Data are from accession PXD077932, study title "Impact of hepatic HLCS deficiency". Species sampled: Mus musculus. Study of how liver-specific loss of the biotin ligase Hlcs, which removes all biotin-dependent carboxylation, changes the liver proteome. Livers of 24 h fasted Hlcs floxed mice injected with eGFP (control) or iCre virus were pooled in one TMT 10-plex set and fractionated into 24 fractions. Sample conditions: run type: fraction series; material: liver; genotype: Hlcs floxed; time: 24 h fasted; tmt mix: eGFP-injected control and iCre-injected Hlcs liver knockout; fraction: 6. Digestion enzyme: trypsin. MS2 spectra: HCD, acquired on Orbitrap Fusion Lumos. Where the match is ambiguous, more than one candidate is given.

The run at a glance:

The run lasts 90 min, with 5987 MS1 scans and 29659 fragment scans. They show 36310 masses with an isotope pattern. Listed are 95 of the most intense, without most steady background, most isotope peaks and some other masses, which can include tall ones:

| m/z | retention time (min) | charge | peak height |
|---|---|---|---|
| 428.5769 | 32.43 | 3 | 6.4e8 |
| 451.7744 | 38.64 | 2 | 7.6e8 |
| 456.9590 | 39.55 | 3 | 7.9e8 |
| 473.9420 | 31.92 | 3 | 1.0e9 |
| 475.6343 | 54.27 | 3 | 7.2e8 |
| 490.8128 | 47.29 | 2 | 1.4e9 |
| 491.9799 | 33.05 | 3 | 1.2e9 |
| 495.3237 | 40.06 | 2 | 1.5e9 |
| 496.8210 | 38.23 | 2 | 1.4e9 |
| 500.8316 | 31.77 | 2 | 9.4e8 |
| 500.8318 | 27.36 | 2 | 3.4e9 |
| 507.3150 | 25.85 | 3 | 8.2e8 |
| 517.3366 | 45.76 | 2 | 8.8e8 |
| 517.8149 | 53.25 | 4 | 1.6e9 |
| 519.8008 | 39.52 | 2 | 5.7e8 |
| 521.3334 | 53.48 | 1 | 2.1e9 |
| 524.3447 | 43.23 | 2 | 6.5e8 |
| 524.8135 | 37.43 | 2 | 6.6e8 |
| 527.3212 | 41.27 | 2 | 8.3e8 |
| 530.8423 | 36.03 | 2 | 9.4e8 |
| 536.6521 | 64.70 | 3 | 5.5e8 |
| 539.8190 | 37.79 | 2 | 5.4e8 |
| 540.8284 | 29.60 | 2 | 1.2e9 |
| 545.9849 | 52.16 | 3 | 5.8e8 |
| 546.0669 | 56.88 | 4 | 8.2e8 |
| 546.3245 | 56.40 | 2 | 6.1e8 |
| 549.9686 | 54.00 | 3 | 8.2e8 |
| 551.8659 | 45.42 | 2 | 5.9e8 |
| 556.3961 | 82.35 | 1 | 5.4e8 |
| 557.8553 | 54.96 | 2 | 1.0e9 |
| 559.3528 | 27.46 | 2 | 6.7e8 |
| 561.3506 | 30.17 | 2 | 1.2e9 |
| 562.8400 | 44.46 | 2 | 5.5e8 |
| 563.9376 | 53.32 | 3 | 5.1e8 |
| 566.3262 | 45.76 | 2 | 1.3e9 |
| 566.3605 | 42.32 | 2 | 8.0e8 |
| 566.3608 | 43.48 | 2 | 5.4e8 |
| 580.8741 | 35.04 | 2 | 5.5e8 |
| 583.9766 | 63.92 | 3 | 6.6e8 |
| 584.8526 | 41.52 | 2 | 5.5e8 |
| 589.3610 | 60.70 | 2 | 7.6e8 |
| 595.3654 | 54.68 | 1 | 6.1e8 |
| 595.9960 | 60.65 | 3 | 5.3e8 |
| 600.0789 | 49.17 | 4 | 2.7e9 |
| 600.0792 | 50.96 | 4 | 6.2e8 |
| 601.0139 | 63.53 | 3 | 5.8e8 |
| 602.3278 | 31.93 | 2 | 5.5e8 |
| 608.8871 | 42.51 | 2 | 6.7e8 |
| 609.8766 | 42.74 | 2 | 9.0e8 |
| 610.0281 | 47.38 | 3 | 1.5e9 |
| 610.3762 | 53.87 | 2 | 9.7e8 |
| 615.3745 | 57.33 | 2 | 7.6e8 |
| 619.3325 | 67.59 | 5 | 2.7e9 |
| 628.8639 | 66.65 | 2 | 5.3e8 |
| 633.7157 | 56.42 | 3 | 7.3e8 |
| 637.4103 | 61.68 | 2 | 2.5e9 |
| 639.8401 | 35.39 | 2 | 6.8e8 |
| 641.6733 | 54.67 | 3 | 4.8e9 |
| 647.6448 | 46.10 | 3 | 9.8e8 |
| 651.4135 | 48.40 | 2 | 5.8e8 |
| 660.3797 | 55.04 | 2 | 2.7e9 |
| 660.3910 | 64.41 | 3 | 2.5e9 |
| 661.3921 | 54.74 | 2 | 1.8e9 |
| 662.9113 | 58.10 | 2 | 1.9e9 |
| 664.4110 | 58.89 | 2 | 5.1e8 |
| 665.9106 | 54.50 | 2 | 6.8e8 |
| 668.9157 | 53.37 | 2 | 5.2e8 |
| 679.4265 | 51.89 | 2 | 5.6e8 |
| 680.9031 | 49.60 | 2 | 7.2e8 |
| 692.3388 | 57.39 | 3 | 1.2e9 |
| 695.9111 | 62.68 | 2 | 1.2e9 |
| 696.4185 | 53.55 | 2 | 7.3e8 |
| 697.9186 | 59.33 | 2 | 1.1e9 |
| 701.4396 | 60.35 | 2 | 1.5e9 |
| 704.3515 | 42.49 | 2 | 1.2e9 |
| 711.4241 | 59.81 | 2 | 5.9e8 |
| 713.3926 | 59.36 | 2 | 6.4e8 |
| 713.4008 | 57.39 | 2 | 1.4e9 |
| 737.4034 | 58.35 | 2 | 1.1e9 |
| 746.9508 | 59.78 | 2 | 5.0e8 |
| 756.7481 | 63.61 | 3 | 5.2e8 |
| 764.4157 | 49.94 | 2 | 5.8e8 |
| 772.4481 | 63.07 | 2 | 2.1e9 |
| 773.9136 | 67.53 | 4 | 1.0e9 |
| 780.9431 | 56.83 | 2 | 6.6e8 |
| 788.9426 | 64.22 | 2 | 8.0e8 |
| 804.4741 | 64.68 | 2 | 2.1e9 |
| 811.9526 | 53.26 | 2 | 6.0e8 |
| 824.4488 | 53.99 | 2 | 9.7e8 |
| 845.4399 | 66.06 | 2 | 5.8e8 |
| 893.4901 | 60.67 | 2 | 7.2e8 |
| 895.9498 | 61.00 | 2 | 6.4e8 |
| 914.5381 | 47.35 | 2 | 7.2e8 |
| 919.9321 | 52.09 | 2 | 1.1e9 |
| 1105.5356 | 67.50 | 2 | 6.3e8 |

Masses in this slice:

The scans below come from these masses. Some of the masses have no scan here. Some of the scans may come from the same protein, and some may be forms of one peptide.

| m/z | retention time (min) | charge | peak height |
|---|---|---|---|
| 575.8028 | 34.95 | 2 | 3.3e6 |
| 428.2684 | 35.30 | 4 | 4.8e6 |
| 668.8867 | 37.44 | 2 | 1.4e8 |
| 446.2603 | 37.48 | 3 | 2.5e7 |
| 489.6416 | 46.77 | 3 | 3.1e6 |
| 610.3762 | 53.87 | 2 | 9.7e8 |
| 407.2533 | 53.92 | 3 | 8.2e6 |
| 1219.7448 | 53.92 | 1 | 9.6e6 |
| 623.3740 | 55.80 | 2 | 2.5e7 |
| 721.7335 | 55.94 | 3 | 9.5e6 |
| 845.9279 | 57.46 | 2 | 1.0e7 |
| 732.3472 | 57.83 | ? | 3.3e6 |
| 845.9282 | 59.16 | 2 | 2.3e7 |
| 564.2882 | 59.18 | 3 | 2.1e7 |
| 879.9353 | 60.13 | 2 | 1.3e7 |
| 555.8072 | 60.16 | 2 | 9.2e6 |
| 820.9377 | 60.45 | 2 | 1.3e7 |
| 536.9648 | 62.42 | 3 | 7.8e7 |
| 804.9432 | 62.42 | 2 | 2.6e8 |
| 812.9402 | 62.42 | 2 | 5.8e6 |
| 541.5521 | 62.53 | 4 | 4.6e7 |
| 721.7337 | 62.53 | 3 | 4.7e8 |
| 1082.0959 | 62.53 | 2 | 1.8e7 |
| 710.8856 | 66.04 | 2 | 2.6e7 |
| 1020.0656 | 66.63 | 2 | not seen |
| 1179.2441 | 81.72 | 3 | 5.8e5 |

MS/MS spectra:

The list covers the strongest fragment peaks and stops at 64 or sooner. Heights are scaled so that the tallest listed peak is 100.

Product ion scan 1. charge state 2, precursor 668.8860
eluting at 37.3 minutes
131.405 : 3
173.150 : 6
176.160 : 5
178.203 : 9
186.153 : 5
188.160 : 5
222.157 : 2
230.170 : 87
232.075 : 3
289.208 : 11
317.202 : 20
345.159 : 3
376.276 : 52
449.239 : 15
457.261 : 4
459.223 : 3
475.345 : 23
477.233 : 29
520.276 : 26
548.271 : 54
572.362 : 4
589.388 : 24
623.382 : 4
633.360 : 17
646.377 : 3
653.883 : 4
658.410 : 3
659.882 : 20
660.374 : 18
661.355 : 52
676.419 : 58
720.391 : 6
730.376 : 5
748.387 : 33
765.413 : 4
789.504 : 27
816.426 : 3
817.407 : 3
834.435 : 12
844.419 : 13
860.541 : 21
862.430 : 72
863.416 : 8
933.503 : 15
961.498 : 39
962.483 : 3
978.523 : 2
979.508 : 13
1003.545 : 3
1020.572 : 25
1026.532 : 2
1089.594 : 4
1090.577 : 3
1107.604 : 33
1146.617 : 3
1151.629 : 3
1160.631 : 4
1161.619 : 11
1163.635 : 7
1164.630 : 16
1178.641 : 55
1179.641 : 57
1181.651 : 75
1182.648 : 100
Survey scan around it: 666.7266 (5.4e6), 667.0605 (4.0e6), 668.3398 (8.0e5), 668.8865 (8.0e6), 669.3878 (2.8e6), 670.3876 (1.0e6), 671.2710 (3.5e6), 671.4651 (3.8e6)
Explained peaks:
- 376.276: y1
- 475.345: y2
- 589.388: y3
- 676.419: y4
- 789.504: y5
- 860.541: y6
- 1020.572: y7
- 317.202: b1
- 477.233: b2
- 548.271: b3
- 661.355: b4
- 748.387: b5
- 862.430: b6
- 961.498: b7
- 572.362: y3-NH3
- 658.410: y4-H2O
- 1003.545: y7-NH3
- 459.223: b2-H2O
- 730.376: b5-H2O
- 844.419: b6-H2O
- 289.208: a1
- 449.239: a2
- 520.276: a3
- 633.360: a4
- 720.391: a5
- 834.435: a6
- 933.503: a7
- 659.882: precursor-H2O++
- 660.374: precursor-NH3++
- 232.075: int C[+57.0215]A
- 345.159: int C[+57.0215]AL
- 230.170: intact tag
Sequence: [+229.1629]-SC[+57.0215]ALSNVK[+229.1629]
Probability: 99%
Other contenders: none
Protein: Cytosolic 10-formyltetrahydrofolate dehydrogenase (Aldh1l1, Q8R0Y6)

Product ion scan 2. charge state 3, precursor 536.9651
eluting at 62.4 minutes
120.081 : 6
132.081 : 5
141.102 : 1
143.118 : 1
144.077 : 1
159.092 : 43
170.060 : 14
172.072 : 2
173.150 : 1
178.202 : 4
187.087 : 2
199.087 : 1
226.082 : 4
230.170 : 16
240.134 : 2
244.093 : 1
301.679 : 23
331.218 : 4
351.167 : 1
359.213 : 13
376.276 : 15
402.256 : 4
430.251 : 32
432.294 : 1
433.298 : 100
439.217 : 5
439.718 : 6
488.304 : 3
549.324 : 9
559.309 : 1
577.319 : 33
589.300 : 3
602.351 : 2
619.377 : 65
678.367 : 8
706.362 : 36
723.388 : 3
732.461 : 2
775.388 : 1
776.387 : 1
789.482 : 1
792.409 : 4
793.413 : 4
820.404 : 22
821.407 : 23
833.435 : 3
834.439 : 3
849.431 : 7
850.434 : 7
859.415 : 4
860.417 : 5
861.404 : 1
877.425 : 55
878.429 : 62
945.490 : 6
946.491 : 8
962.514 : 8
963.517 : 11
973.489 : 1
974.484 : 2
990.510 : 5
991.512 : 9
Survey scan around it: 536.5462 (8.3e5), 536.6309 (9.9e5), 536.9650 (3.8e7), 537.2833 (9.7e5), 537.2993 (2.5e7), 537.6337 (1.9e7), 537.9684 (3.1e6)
Explained peaks:
- 376.276: y1
- 433.298: y2
- 619.377: y3
- 732.461: y4
- 789.482: y5
- 359.213: b1
- 430.251: b2
- 577.319: b3
- 706.362: b4
- 820.404: b5
- 877.425: b6
- 990.510: b7
- 602.351: y3-NH3
- 301.679: y3-NH3++
- 559.309: b3-H2O
- 859.415: b6-H2O
- 973.489: b7-NH3
- 331.218: a1
- 402.256: a2
- 549.324: a3
- 678.367: a4
- 792.409: a5
- 849.431: a6
- 962.514: a7
- 144.077: int NG-CO
- 172.072: int NG
- 226.082: int EN-H2O
- 244.093: int EN
- 120.081: imm F
- 159.092: imm W
- 230.170: intact tag
- 821.407: b5 13C
- 850.434: a6 13C
- 878.429: b6 13C
Sequence: [+229.1629]-EAFENGLWGK[+229.1629]
Probability: 99%
Other contenders: none
Protein: Cytosolic 10-formyltetrahydrofolate dehydrogenase (Aldh1l1, Q8R0Y6)

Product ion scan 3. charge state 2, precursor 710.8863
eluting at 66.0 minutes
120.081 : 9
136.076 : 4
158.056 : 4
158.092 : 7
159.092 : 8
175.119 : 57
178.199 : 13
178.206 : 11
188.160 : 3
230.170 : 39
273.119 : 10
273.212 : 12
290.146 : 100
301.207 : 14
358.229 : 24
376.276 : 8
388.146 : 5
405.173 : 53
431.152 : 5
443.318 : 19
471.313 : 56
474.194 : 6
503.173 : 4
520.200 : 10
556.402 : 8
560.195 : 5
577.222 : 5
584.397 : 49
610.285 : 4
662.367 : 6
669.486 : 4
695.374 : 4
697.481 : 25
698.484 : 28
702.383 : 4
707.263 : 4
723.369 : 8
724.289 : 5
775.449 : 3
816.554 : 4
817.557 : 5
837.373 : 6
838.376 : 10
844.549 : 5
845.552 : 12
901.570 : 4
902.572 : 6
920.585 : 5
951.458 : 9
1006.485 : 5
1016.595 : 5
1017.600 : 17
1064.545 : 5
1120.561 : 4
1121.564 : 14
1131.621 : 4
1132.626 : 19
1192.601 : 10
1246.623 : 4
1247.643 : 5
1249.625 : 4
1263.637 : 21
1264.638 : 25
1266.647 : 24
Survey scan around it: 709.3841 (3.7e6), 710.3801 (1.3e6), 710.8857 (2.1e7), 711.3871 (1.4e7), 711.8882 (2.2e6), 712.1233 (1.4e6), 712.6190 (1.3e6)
Explained peaks:
- 175.119: y1
- 290.146: y2
- 405.173: y3
- 520.200: y4
- 577.222: y5
- 724.289: y6
- 837.373: y7
- 1120.561: y10
- 301.207: b1
- 358.229: b2
- 471.313: b3
- 584.397: b4
- 697.481: b5
- 844.549: b6
- 901.570: b7
- 1016.595: b8
- 1131.621: b9
- 158.092: y1-NH3
- 273.119: y2-NH3
- 388.146: y3-NH3
- 503.173: y4-NH3
- 560.195: y5-NH3
- 707.263: y6-NH3
- 273.212: a1
- 443.318: a3
- 556.402: a4
- 669.486: a5
- 816.554: a6
- 120.081: imm F
- 230.170: intact tag
Sequence: [+229.1629]-AGLILFGN[+0.9840]DDR
Probability: 99%
Other contenders: none
Protein: Cytosolic 10-formyltetrahydrofolate dehydrogenase (Aldh1l1, Q8R0Y6)

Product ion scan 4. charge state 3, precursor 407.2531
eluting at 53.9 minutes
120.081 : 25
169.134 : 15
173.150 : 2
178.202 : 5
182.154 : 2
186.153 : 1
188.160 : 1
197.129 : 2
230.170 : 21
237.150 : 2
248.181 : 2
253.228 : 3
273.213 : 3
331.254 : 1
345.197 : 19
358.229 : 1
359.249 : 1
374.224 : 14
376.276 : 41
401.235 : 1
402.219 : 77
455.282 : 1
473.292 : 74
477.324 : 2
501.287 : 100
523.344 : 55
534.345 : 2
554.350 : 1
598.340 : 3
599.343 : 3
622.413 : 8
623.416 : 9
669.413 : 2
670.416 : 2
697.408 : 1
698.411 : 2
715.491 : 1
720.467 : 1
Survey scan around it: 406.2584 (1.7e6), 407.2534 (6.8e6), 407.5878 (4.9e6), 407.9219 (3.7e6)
Explained peaks:
- 376.276: y1
- 523.344: y2
- 622.413: y3
- 345.197: b1
- 402.219: b2
- 501.287: b3
- 598.340: b4
- 697.408: b5
- 359.249: y1-NH3
- 374.224: a2
- 473.292: a3
- 669.413: a5
- 169.134: int VP-CO
- 197.129: int VP
- 120.081: imm F
- 230.170: intact tag
Sequence: [+229.1629]-DGVPVFK[+229.1629]
Probability: 99%
Other contenders: none
Protein: Cytosolic 10-formyltetrahydrofolate dehydrogenase (Aldh1l1, Q8R0Y6)

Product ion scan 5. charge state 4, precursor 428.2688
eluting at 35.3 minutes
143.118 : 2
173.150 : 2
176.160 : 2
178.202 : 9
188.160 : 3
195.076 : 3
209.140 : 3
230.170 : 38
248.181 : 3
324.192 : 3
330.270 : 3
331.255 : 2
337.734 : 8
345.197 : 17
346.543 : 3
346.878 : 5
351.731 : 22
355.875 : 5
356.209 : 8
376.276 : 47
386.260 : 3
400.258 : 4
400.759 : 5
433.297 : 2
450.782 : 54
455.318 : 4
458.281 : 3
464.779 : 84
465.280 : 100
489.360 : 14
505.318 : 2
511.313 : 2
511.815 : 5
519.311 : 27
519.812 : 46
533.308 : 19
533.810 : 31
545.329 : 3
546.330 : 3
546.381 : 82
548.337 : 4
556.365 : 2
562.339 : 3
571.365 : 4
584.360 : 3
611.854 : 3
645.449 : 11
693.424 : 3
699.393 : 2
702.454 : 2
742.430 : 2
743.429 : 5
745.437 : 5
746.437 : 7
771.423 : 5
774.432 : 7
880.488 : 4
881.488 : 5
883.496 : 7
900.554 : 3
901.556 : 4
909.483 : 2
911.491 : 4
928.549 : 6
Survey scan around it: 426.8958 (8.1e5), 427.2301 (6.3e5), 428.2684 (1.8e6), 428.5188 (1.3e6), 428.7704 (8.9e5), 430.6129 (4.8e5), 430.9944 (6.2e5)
Explained peaks:
- 376.276: y1
- 489.360: y2
- 546.381: y3
- 645.449: y4
- 345.197: b1
- 702.454: b2
- 351.731: b2++
- 400.258: b3++
- 928.549: b4
- 464.779: b4++
- 533.308: b5++
- 355.875: b5+++
- 900.554: a4
- 455.318: int K[+229.1629]P
- 584.360: int K[+229.1629]PE
- 230.170: intact tag
Sequence: [+229.1629]-DK[+229.1629]PEHVGLK[+229.1629]
Probability: 99%
Other contenders: none
Protein: Iron-sulfur cluster assembly 1 homolog, mitochondrial (Isca1, Q9D924)

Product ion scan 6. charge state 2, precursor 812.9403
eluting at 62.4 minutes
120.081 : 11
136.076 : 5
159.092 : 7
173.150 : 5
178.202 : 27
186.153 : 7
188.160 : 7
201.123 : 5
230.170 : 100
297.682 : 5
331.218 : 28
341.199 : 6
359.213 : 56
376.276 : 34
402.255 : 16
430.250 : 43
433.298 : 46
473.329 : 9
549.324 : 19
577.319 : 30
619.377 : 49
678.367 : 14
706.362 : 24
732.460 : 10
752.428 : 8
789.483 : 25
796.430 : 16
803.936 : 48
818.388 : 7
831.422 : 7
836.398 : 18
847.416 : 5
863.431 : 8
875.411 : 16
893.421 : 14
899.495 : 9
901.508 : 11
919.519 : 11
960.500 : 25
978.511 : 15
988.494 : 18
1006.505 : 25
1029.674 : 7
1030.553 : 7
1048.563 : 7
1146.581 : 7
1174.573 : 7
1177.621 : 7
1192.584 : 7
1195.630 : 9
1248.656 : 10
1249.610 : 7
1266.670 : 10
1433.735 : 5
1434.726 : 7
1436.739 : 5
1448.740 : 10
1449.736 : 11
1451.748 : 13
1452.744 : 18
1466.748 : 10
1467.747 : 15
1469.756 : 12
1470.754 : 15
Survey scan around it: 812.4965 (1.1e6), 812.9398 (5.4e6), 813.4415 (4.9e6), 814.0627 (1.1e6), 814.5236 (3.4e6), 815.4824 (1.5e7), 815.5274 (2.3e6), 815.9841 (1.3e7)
Explained peaks: none
Sequence: none found

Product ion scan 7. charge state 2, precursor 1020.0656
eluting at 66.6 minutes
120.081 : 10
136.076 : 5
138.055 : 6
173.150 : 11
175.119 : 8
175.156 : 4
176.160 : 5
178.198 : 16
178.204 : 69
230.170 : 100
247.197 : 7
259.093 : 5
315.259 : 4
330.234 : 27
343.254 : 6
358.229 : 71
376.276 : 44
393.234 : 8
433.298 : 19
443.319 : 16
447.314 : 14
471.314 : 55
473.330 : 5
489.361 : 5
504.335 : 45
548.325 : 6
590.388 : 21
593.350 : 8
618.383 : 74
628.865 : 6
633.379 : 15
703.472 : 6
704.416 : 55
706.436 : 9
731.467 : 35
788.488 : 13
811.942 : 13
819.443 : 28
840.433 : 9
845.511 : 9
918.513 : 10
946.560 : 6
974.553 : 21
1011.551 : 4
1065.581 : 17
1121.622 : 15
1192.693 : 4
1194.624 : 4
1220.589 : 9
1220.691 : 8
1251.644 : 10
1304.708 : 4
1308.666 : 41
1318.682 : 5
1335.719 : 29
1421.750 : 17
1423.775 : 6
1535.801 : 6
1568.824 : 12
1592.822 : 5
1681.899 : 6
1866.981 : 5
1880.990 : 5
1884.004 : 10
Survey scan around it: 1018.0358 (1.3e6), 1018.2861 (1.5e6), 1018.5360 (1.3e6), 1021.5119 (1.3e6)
Explained peaks:
- 376.276: y1
- 447.314: y2
- 504.335: y3
- 633.379: y4
- 704.416: y5
- 819.443: y6
- 918.513: y7
- 1065.581: y8
- 1194.624: y9
- 1251.644: y10
- 1308.666: y11
- 1421.750: y12
- 1568.824: y13
- 1681.899: y14
- 358.229: b1
- 471.314: b2
- 618.383: b3
- 731.467: b4
- 788.488: b5
- 845.511: b6
- 974.553: b7
- 1121.622: b8
- 1220.691: b9
- 1335.719: b10
- 1535.801: b12
- 1592.822: b13
- 1318.682: b10-NH3
- 330.234: a1
- 443.319: a2
- 590.388: a3
- 703.472: a4
- 946.560: a7
- 1192.693: a9
- 1011.551: precursor-NH3++
- 120.081: imm F
- 230.170: intact tag
Sequence: [+229.1629]-QLFIGGEFVDAEGAK[+229.1629]
Probability: 99%
Other contenders: none
Protein: Cytosolic 10-formyltetrahydrofolate dehydrogenase (Aldh1l1, Q8R0Y6)

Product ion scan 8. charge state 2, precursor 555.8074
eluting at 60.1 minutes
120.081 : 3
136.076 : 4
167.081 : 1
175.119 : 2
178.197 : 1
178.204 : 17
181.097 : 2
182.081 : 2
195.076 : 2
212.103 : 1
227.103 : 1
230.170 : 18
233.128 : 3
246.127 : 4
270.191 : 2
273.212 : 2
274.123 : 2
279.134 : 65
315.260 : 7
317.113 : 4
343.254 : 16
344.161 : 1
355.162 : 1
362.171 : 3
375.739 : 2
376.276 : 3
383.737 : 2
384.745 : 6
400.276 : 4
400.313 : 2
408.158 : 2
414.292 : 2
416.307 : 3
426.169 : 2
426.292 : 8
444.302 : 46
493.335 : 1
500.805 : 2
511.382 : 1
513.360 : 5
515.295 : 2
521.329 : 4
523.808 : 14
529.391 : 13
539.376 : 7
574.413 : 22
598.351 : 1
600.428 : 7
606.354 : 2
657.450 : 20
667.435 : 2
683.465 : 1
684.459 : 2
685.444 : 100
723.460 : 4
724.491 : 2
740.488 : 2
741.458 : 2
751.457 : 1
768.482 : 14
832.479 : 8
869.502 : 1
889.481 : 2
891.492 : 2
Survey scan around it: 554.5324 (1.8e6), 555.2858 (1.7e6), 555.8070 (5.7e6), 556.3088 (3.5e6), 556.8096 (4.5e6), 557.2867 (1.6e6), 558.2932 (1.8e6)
Explained peaks:
- 182.081: y1
- 279.134: y2
- 426.169: y3
- 343.254: b1
- 444.302: b2
- 685.444: b4
- 832.479: b5
- 362.171: y3-CH4SO
- 408.158: y3-H2O
- 426.292: b2-H2O
- 539.376: b3-H2O
- 667.435: b4-H2O
- 768.482: b5-CH4SO
- 315.260: a1
- 416.307: a2
- 529.391: a3
- 657.450: a4
- 523.808: precursor-CH4SO++
- 136.076: imm Y
- 230.170: intact tag
Sequence: [+229.1629]-LTLQM[+15.9949]PY
Probability: 95%
Other contenders: none
Protein: Cytosolic 10-formyltetrahydrofolate dehydrogenase (Aldh1l1, Q8R0Y6)

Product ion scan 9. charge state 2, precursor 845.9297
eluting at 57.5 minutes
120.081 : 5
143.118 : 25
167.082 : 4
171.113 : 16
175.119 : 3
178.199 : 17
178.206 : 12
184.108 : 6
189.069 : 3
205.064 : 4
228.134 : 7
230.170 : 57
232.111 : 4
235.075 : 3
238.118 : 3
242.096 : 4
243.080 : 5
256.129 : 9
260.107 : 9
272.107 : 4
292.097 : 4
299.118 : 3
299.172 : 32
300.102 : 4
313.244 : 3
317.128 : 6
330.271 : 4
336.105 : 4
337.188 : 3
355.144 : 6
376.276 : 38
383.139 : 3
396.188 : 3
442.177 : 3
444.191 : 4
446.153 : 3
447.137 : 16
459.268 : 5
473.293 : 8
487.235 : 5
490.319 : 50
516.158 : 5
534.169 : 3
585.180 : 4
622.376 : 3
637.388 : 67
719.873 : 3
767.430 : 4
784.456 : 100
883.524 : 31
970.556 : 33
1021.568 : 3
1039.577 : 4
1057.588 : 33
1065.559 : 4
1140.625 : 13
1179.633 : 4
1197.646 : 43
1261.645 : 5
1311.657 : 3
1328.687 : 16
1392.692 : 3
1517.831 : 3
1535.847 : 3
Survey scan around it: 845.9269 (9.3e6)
Explained peaks:
- 376.276: y1
- 490.319: y2
- 637.388: y3
- 784.456: y4
- 883.524: y5
- 970.556: y6
- 1057.588: y7
- 1261.645: y9
- 1392.692: y10
- 171.113: b2
- 299.172: b3
- 487.235: b5
- 473.293: y2-NH3
- 767.430: y4-NH3
- 1039.577: y7-H2O
- 1140.625: y8-CH4SO
- 1197.646: y9-CH4SO
- 1328.687: y10-CH4SO
- 143.118: a2
- 189.069: int MG
- 205.064: int GM[+15.9949]
- 228.134: int VQ
- 232.111: int QM-CO
- 235.075: int M[+15.9949]S
- 260.107: int QM
- 292.097: int GM[+15.9949]S
- 317.128: int QMG
- 336.105: int MGM[+15.9949]
- 120.081: imm F
- 230.170: intact tag
Sequence: AVQMGM[+15.9949]SSVFFNK[+229.1629]
Probability: 99%
Other contenders: none
Protein: Cytosolic 10-formyltetrahydrofolate dehydrogenase (Aldh1l1, Q8R0Y6)

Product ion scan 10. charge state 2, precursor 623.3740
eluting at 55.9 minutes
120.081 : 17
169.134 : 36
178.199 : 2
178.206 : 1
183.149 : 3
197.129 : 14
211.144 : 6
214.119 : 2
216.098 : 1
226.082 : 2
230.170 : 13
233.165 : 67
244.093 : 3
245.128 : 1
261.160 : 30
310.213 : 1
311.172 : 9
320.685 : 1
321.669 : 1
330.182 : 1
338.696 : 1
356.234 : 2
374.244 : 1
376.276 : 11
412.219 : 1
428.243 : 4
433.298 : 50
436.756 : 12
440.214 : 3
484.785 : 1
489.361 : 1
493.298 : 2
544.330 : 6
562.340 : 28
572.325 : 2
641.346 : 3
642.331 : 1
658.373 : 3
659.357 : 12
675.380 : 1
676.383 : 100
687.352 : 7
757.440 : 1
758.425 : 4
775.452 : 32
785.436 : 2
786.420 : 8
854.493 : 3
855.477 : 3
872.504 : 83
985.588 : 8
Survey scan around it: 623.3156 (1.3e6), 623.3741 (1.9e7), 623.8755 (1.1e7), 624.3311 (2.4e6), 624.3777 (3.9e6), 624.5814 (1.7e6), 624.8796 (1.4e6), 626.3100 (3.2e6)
Explained peaks:
- 376.276: y1
- 433.298: y2
- 562.340: y3
- 676.383: y4
- 338.696: y4++
- 775.452: y5
- 872.504: y6
- 436.756: y6++
- 985.588: y7
- 493.298: y7++
- 261.160: b2
- 374.244: b3
- 544.330: y3-H2O
- 658.373: y4-H2O
- 659.357: y4-NH3
- 330.182: y4-NH3++
- 757.440: y5-H2O
- 758.425: y5-NH3
- 854.493: y6-H2O
- 855.477: y6-NH3
- 428.243: y6-NH3++
- 484.785: y7-NH3++
- 356.234: b3-H2O
- 233.165: a2
- 169.134: int PV-CO
- 183.149: int LP-CO
- 197.129: int PV
- 211.144: int LP
- 214.119: int VN
- 216.098: int NE-CO
- 226.082: int NE-H2O
- 244.093: int NE
- 310.213: int LPV
- 311.172: int PVN
- 440.214: int PVNE
- 120.081: imm F
- 230.170: intact tag
Sequence: FILPVNEGK[+229.1629]
Probability: 99%
Other contenders: none
Protein: Ribosome maturation protein SBDS (Sbds, P70122)

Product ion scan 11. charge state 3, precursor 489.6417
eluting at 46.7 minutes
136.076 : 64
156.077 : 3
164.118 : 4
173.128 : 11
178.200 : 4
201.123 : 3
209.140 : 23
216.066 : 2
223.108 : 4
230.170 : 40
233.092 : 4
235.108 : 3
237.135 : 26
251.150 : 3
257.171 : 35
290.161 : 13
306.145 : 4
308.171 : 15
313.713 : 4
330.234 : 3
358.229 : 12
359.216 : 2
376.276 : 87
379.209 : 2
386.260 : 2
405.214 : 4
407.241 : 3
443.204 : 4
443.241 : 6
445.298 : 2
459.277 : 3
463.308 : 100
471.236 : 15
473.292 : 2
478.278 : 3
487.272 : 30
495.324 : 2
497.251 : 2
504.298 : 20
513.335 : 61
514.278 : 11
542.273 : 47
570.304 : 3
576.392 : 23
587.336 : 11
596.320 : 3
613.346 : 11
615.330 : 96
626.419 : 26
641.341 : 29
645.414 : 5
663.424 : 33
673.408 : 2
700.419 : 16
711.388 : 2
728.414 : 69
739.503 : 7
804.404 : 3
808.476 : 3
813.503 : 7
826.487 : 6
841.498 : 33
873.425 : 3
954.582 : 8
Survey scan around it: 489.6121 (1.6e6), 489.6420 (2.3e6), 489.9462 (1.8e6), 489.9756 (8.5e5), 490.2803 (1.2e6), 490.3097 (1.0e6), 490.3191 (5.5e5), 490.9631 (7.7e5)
Explained peaks:
- 376.276: y1
- 513.335: y2
- 257.171: y2++
- 626.419: y3
- 313.713: y3++
- 739.503: y4
- 358.229: b1
- 487.272: b2
- 615.330: b3
- 728.414: b4
- 841.498: b5
- 954.582: b6
- 495.324: y2-H2O
- 711.388: b4-NH3
- 330.234: a1
- 459.277: a2
- 587.336: a3
- 700.419: a4
- 813.503: a5
- 251.150: int LH
- 230.170: intact tag
Sequence: [+229.1629]-QEQLLLHK[+229.1629]
Probability: 99%
Other contenders: none
Protein: Signal transducer and activator of transcription 1 (Stat1, P42225)

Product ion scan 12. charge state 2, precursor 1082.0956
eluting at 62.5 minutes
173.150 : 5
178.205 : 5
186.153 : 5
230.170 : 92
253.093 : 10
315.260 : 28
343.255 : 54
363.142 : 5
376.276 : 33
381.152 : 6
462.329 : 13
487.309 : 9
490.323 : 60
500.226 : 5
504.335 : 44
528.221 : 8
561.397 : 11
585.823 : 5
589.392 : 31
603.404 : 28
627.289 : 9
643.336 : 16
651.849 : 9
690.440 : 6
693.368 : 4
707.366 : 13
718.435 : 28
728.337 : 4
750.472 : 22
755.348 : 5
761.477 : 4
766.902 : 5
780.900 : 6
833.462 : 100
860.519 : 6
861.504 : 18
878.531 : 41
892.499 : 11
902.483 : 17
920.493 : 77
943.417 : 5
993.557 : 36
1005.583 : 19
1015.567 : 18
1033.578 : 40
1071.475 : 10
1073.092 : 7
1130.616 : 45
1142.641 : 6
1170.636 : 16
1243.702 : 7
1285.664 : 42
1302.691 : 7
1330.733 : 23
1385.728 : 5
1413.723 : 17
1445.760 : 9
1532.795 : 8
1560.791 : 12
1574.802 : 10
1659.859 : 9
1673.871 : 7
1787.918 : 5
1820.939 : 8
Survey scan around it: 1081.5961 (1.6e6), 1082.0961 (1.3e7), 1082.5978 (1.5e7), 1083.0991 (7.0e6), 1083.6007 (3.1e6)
Explained peaks:
- 376.276: y1
- 504.335: y2
- 603.404: y3
- 750.472: y4
- 878.531: y5
- 993.557: y6
- 1130.616: y7
- 1243.702: y8
- 1330.733: y9
- 1445.760: y10
- 1574.802: y11
- 1673.871: y12
- 1820.939: y13
- 343.255: b1
- 490.323: b2
- 589.392: b3
- 718.435: b4
- 833.462: b5
- 920.493: b6
- 1033.578: b7
- 1170.636: b8
- 585.823: b8++
- 1285.664: b9
- 643.336: b9++
- 1413.723: b10
- 707.366: b10++
- 1560.791: b11
- 780.900: b11++
- 1659.859: b12
- 1787.918: b13
- 487.309: y2-NH3
- 861.504: y5-NH3
- 902.483: b6-H2O
- 1015.567: b7-H2O
- 315.260: a1
- 462.329: a2
- 561.397: a3
- 690.440: a4
- 892.499: a6
- 1005.583: a7
- 1142.641: a8
- 1385.728: a10
- 1532.795: a11
- 1073.092: precursor-H2O++
- 253.093: int HD
- 381.152: int HDQ
- 528.221: int HDQF
- 230.170: intact tag
Sequence: [+229.1629]-LFVEDSIHDQFVQK[+229.1629]
Probability: 99%
Other contenders: none
Protein: Cytosolic 10-formyltetrahydrofolate dehydrogenase (Aldh1l1, Q8R0Y6)

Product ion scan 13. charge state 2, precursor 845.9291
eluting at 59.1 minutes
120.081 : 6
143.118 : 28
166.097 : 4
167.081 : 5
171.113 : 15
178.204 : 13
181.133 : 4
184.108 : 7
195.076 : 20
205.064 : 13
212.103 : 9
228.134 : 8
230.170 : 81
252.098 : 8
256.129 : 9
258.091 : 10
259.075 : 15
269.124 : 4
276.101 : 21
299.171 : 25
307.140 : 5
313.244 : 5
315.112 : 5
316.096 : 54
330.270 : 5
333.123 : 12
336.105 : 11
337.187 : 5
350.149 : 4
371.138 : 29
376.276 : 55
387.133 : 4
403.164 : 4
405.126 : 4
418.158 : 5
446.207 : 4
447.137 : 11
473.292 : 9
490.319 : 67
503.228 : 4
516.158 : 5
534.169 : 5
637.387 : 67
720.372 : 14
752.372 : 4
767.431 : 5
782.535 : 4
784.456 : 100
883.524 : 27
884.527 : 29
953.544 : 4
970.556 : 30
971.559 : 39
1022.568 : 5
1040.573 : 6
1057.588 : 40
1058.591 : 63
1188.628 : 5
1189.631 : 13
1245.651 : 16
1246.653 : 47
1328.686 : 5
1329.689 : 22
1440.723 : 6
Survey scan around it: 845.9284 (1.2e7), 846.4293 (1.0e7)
The same precursor as scan 9, but 2 min later. A modification may sit on another residue here, which would move the fragments between the two sites. Shared peaks include scan 9's b3, y1, y2, y3, y4, y5, y6 and y7.
Explained peaks:
- 376.276: y1
- 490.319: y2
- 637.387: y3
- 784.456: y4
- 883.524: y5
- 970.556: y6
- 1057.588: y7
- 1188.628: y8
- 1245.651: y9
- 171.113: b2
- 299.171: b3
- 446.207: b4
- 503.228: b5
- 473.292: y2-NH3
- 767.431: y4-NH3
- 1328.686: y10-CH4SO
- 143.118: a2
- 205.064: int M[+15.9949]G
- 228.134: int VQ
- 276.101: int QM[+15.9949]
- 333.123: int QM[+15.9949]G
- 336.105: int M[+15.9949]GM
- 120.081: imm F
- 230.170: intact tag
- 884.527: y5 13C
Sequence: AVQM[+15.9949]GMSSVFFNK[+229.1629]
Probability: 99%
Other contenders: none
Protein: Cytosolic 10-formyltetrahydrofolate dehydrogenase (Aldh1l1, Q8R0Y6)

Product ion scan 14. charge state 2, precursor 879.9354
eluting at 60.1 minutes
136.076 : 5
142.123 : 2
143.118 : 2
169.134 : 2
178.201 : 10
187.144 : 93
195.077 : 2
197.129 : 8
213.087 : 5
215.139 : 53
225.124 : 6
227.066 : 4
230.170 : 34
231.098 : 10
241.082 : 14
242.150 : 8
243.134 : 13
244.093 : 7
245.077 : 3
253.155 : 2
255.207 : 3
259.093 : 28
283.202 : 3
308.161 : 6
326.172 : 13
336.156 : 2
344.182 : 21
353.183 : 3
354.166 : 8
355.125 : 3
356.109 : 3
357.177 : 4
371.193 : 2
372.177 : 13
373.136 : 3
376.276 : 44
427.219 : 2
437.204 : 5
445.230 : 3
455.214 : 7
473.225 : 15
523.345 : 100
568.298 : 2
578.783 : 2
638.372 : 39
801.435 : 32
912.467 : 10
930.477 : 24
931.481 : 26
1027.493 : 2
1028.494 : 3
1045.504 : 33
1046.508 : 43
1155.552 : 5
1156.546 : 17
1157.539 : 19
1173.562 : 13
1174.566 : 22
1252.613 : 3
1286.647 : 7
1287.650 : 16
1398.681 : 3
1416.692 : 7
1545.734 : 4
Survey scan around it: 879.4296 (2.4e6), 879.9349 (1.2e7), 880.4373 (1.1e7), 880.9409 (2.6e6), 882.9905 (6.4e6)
Explained peaks:
- 376.276: y1
- 523.345: y2
- 638.372: y3
- 801.435: y4
- 930.477: y5
- 1045.504: y6
- 1173.562: y7
- 1286.647: y8
- 215.139: b2
- 344.182: b3
- 473.225: b4
- 912.467: y5-H2O
- 1027.493: y6-H2O
- 1155.552: y7-H2O
- 1156.546: y7-NH3
- 197.129: b2-H2O
- 326.172: b3-H2O
- 455.214: b4-H2O
- 568.298: b5-H2O
- 187.144: a2
- 445.230: a4
- 225.124: int LE-H2O
- 227.066: int DE-H2O
- 231.098: int EE-CO
- 241.082: int EE-H2O
- 242.150: int LQ
- 243.134: int LE
- 244.093: int QD
- 245.077: int DE
- 259.093: int EE
- 353.183: int ELQ-H2O
- 354.166: int LEE-H2O
- 355.125: int QDE-H2O
- 357.177: int LQD
- 371.193: int ELQ
- 372.177: int LEE
- 373.136: int QDE
- 136.076: imm Y
- 230.170: intact tag
- 931.481: y5 13C
- 1028.494: y6-H2O 13C
- 1046.508: y6 13C
- 1157.539: y7-NH3 13C
Sequence: TLEELQDEYDFK[+229.1629]
Probability: 99%
Other contenders: none
Protein: Signal transducer and activator of transcription 1 (Stat1, P42225)

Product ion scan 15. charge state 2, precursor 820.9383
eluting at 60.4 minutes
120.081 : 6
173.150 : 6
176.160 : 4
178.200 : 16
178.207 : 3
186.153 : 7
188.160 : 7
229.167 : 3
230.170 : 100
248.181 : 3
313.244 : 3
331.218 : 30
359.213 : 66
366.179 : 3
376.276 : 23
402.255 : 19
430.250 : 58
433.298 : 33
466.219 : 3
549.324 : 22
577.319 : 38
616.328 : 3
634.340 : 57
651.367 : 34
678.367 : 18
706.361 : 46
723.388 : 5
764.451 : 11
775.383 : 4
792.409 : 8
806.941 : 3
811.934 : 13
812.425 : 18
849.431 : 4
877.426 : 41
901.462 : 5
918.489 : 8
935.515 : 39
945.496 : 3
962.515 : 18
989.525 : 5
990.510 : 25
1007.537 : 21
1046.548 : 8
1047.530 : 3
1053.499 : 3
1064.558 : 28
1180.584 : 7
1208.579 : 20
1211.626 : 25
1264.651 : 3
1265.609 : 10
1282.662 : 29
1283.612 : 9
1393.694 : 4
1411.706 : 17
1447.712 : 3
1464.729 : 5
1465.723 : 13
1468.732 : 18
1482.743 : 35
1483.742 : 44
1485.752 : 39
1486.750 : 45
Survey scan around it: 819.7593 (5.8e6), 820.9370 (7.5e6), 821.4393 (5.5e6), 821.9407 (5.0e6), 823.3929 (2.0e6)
Against scan 2, the neutral mass is about 31.99 Da heavier. Shared peaks include scan 2's b1, b2, b3, b4, b6, b7, y1 and y2. Shifted by that mass: scan 2's y3 to 651.367, y4 to 764.451.
Explained peaks:
- 376.276: y1
- 433.298: y2
- 651.367: y3
- 764.451: y4
- 935.515: y6
- 1064.558: y7
- 1211.626: y8
- 1282.662: y9
- 359.213: b1
- 430.250: b2
- 577.319: b3
- 706.361: b4
- 877.426: b6
- 990.510: b7
- 1208.579: b8
- 1265.609: b9
- 634.340: y3-NH3
- 918.489: y6-NH3
- 1046.548: y7-H2O
- 1047.530: y7-NH3
- 1264.651: y9-H2O
- 331.218: a1
- 402.255: a2
- 549.324: a3
- 678.367: a4
- 849.431: a6
- 962.515: a7
- 1180.584: a8
- 811.934: precursor-H2O++
- 812.425: precursor-NH3++
- 120.081: imm F
- 230.170: intact tag
Sequence: [+229.1629]-EAFENGLW[+31.9898]GK[+229.1629]
Probability: 90%
Other contenders: none
Protein: Cytosolic 10-formyltetrahydrofolate dehydrogenase (Aldh1l1, Q8R0Y6)

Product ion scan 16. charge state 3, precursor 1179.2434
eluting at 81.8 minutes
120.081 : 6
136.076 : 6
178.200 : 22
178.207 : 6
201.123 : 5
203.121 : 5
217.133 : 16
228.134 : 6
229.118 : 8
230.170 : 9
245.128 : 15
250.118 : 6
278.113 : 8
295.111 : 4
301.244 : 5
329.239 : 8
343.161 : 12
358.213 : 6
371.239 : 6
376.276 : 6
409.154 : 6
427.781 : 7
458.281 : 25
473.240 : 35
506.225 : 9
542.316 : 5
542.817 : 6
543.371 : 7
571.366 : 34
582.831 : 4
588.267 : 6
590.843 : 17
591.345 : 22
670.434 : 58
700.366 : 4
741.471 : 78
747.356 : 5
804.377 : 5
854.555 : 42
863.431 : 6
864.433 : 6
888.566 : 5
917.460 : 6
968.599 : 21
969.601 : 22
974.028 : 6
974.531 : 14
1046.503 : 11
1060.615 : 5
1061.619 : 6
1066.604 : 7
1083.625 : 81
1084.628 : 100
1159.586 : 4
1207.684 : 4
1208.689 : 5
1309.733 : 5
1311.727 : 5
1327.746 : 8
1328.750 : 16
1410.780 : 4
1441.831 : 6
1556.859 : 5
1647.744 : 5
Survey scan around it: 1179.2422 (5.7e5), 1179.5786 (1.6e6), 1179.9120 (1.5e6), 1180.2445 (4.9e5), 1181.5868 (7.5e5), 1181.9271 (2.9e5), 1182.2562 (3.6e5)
Explained peaks:
- 888.566: y7
- 1060.615: y9
- 1207.684: y10
- 747.356: b4
- 804.377: b5
- 917.460: b6
- 1046.503: b7
- 1159.586: b8
- 120.081: imm F
- 136.076: imm Y
- 230.170: intact tag
- 1061.619: y9 13C
- 1208.689: y10 13C
Sequence: [+229.1629]-ELC[+57.0215]DGLELENEDVYM[+15.9949]ATTFGDFIQLLVR
Probability: 90%
Other contenders: none
Protein: Cytosolic 10-formyltetrahydrofolate dehydrogenase (Aldh1l1, Q8R0Y6)

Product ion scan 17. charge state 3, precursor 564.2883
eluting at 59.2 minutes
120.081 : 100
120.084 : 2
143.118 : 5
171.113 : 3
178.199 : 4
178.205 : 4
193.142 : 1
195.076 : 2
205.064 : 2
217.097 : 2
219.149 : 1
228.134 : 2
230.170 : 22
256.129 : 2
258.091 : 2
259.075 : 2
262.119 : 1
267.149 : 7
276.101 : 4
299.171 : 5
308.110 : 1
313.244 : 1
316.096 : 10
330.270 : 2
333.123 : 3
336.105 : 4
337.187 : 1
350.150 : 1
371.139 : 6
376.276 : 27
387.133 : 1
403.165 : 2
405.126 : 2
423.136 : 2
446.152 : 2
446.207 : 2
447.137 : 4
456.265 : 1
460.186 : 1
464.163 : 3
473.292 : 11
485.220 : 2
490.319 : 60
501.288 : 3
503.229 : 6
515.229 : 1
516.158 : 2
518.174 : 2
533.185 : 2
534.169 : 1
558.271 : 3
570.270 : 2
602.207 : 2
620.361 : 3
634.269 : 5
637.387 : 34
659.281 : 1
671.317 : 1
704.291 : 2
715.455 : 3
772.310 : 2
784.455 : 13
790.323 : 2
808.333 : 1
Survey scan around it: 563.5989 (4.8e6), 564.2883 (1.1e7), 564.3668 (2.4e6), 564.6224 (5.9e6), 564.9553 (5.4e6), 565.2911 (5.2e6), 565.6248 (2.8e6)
Same neutral mass as scan 13, in a different charge state and at about the same time. The peaks in common include scan 13's b2, b3, b4, b5, y1, y2, y3 and y4.
Explained peaks:
- 376.276: y1
- 490.319: y2
- 637.387: y3
- 784.455: y4
- 171.113: b2
- 299.171: b3
- 446.207: b4
- 503.229: b5
- 634.269: b6
- 808.333: b8
- 473.292: y2-NH3
- 620.361: y3-NH3
- 485.220: b5-H2O
- 570.270: b6-CH4SO
- 790.323: b8-H2O
- 143.118: a2
- 205.064: int M[+15.9949]G
- 228.134: int VQ
- 262.119: int FN
- 276.101: int QM[+15.9949]
- 333.123: int QM[+15.9949]G
- 336.105: int M[+15.9949]GM
- 423.136: int M[+15.9949]GMS
- 464.163: int QM[+15.9949]GM
- 120.081: imm F
- 230.170: intact tag
Sequence: AVQM[+15.9949]GMSSVFFNK[+229.1629]
Probability: 99%
Other contenders: none
Protein: Cytosolic 10-formyltetrahydrofolate dehydrogenase (Aldh1l1, Q8R0Y6)

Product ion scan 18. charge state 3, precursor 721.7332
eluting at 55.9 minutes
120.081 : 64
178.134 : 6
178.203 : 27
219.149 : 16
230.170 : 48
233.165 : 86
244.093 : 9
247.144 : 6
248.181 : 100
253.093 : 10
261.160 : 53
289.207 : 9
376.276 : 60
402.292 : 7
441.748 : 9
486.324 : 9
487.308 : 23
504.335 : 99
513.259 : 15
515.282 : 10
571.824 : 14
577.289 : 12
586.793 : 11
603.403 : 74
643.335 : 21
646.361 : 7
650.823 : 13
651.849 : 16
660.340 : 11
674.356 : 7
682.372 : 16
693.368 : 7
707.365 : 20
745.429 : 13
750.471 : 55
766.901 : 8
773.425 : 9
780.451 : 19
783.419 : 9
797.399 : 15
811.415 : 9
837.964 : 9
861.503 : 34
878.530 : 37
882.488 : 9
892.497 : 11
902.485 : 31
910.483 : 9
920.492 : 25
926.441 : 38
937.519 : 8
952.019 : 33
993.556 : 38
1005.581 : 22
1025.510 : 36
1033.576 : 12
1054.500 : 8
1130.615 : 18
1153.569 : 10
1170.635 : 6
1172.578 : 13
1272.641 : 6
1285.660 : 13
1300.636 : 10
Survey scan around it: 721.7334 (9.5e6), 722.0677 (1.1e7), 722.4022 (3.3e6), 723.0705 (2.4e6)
The same neutral mass as scan 12, at another charge, but 7 min earlier. The peaks in common include scan 12's b10++, y1, y2, y3, y4, y5, y6 and y7.
Explained peaks:
- 376.276: y1
- 504.335: y2
- 603.403: y3
- 750.471: y4
- 878.530: y5
- 993.556: y6
- 1130.615: y7
- 920.492: b6
- 1033.576: b7
- 1170.635: b8
- 1285.660: b9
- 643.335: b9++
- 707.365: b10++
- 486.324: y2-H2O
- 487.308: y2-NH3
- 861.503: y5-NH3
- 902.485: b6-H2O
- 892.497: a6
- 1005.581: a7
- 219.149: int FV-CO
- 244.093: int DQ
- 247.144: int FV
- 253.093: int HD
- 120.081: imm F
- 230.170: intact tag
Sequence: [+229.1629]-LFVEDSIHDQFVQK[+229.1629]
Probability: 99%
Other contenders: none
Protein: Cytosolic 10-formyltetrahydrofolate dehydrogenase (Aldh1l1, Q8R0Y6)

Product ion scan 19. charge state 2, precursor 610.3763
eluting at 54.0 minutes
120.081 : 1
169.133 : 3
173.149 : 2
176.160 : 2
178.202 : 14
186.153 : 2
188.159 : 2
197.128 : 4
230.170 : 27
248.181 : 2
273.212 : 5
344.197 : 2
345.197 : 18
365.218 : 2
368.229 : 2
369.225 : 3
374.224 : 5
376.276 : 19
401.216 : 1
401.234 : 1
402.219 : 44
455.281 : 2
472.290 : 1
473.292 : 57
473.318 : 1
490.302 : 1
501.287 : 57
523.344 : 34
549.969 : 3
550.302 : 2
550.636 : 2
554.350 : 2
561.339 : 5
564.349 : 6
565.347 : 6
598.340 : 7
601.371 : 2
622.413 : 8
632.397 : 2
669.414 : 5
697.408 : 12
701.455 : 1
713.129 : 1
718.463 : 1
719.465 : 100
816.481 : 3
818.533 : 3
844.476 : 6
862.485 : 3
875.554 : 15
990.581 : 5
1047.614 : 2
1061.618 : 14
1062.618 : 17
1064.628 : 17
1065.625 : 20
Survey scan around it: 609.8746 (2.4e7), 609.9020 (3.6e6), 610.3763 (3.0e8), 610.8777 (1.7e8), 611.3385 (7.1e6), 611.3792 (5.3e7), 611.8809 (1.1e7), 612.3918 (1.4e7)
Same neutral mass as scan 4, in a different charge state and at about the same time. The peaks in common include that scan's b1, b2, b3, b4, b5, y1, y2 and y3.
Explained peaks:
- 376.276: y1
- 523.344: y2
- 622.413: y3
- 719.465: y4
- 818.533: y5
- 875.554: y6
- 345.197: b1
- 402.219: b2
- 501.287: b3
- 598.340: b4
- 697.408: b5
- 844.476: b6
- 701.455: y4-H2O
- 374.224: a2
- 473.292: a3
- 669.414: a5
- 816.481: a6
- 601.371: precursor-H2O++
- 169.133: int VP-CO
- 197.128: int VP
- 344.197: int PVF
- 120.081: imm F
- 230.170: intact tag
Sequence: [+229.1629]-DGVPVFK[+229.1629]
Probability: 99%
Other contenders: none
Protein: Cytosolic 10-formyltetrahydrofolate dehydrogenase (Aldh1l1, Q8R0Y6)

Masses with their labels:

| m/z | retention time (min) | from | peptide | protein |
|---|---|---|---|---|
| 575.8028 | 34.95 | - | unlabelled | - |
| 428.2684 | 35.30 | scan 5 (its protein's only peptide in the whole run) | [+229.1629]-DK[+229.1629]PEHVGLK[+229.1629] | Isca1 (rests on one peptide) |
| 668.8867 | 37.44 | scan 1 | [+229.1629]-SC[+57.0215]ALSNVK[+229.1629] | Aldh1l1 |
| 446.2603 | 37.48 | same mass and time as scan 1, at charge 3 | [+229.1629]-SC[+57.0215]ALSNVK[+229.1629] | Aldh1l1 |
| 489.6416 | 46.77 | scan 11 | [+229.1629]-QEQLLLHK[+229.1629] | Stat1 |
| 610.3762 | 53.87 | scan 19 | [+229.1629]-DGVPVFK[+229.1629] | Aldh1l1 |
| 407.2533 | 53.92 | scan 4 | [+229.1629]-DGVPVFK[+229.1629] | Aldh1l1 |
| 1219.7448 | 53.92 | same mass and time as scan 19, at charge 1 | [+229.1629]-DGVPVFK[+229.1629] | Aldh1l1 |
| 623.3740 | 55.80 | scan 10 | FILPVNEGK[+229.1629] | Sbds |
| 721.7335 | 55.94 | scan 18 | [+229.1629]-LFVEDSIHDQFVQK[+229.1629] | Aldh1l1 |
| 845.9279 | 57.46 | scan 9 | AVQMGM[+15.9949]SSVFFNK[+229.1629] | Aldh1l1 |
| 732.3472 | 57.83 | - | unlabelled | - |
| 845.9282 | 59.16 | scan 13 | AVQM[+15.9949]GMSSVFFNK[+229.1629] | Aldh1l1 |
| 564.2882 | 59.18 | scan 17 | AVQM[+15.9949]GMSSVFFNK[+229.1629] | Aldh1l1 |
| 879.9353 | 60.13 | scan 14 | TLEELQDEYDFK[+229.1629] | Stat1 |
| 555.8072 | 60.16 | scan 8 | [+229.1629]-LTLQM[+15.9949]PY | Aldh1l1 |
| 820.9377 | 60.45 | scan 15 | [+229.1629]-EAFENGLW[+31.9898]GK[+229.1629] | Aldh1l1 |
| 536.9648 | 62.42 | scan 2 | [+229.1629]-EAFENGLWGK[+229.1629] | Aldh1l1 |
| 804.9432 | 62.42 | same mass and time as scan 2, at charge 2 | [+229.1629]-EAFENGLWGK[+229.1629] | Aldh1l1 |
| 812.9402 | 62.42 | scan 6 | unlabelled | - |
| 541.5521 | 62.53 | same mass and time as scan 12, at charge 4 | [+229.1629]-LFVEDSIHDQFVQK[+229.1629] | Aldh1l1 |
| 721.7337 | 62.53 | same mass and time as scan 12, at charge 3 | [+229.1629]-LFVEDSIHDQFVQK[+229.1629] | Aldh1l1 |
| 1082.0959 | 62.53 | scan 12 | [+229.1629]-LFVEDSIHDQFVQK[+229.1629] | Aldh1l1 |
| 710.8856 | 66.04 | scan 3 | [+229.1629]-AGLILFGN[+0.9840]DDR | Aldh1l1 |
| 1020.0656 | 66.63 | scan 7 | [+229.1629]-QLFIGGEFVDAEGAK[+229.1629] | Aldh1l1 |
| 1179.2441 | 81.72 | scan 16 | [+229.1629]-ELC[+57.0215]DGLELENEDVYM[+15.9949]ATTFGDFIQLLVR | Aldh1l1 |

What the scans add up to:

- Scans 1, 2, 3, 4, 7, 8, 9, 12, 13, 15, 16, 17, 18 and 19: 9 peptides of Cytosolic 10-formyltetrahydrofolate dehydrogenase (Aldh1l1, Q8R0Y6). These scans cover residues 49-55, 275-285, 366-393, 416-437, 470-479, 661-668, 691-703 and 713-726 of its 902 residues.
- Scans 11 and 14: 2 peptides of Signal transducer and activator of transcription 1 (Stat1, P42225). These scans cover residues 162-173 and 194-201 of its 749 residues.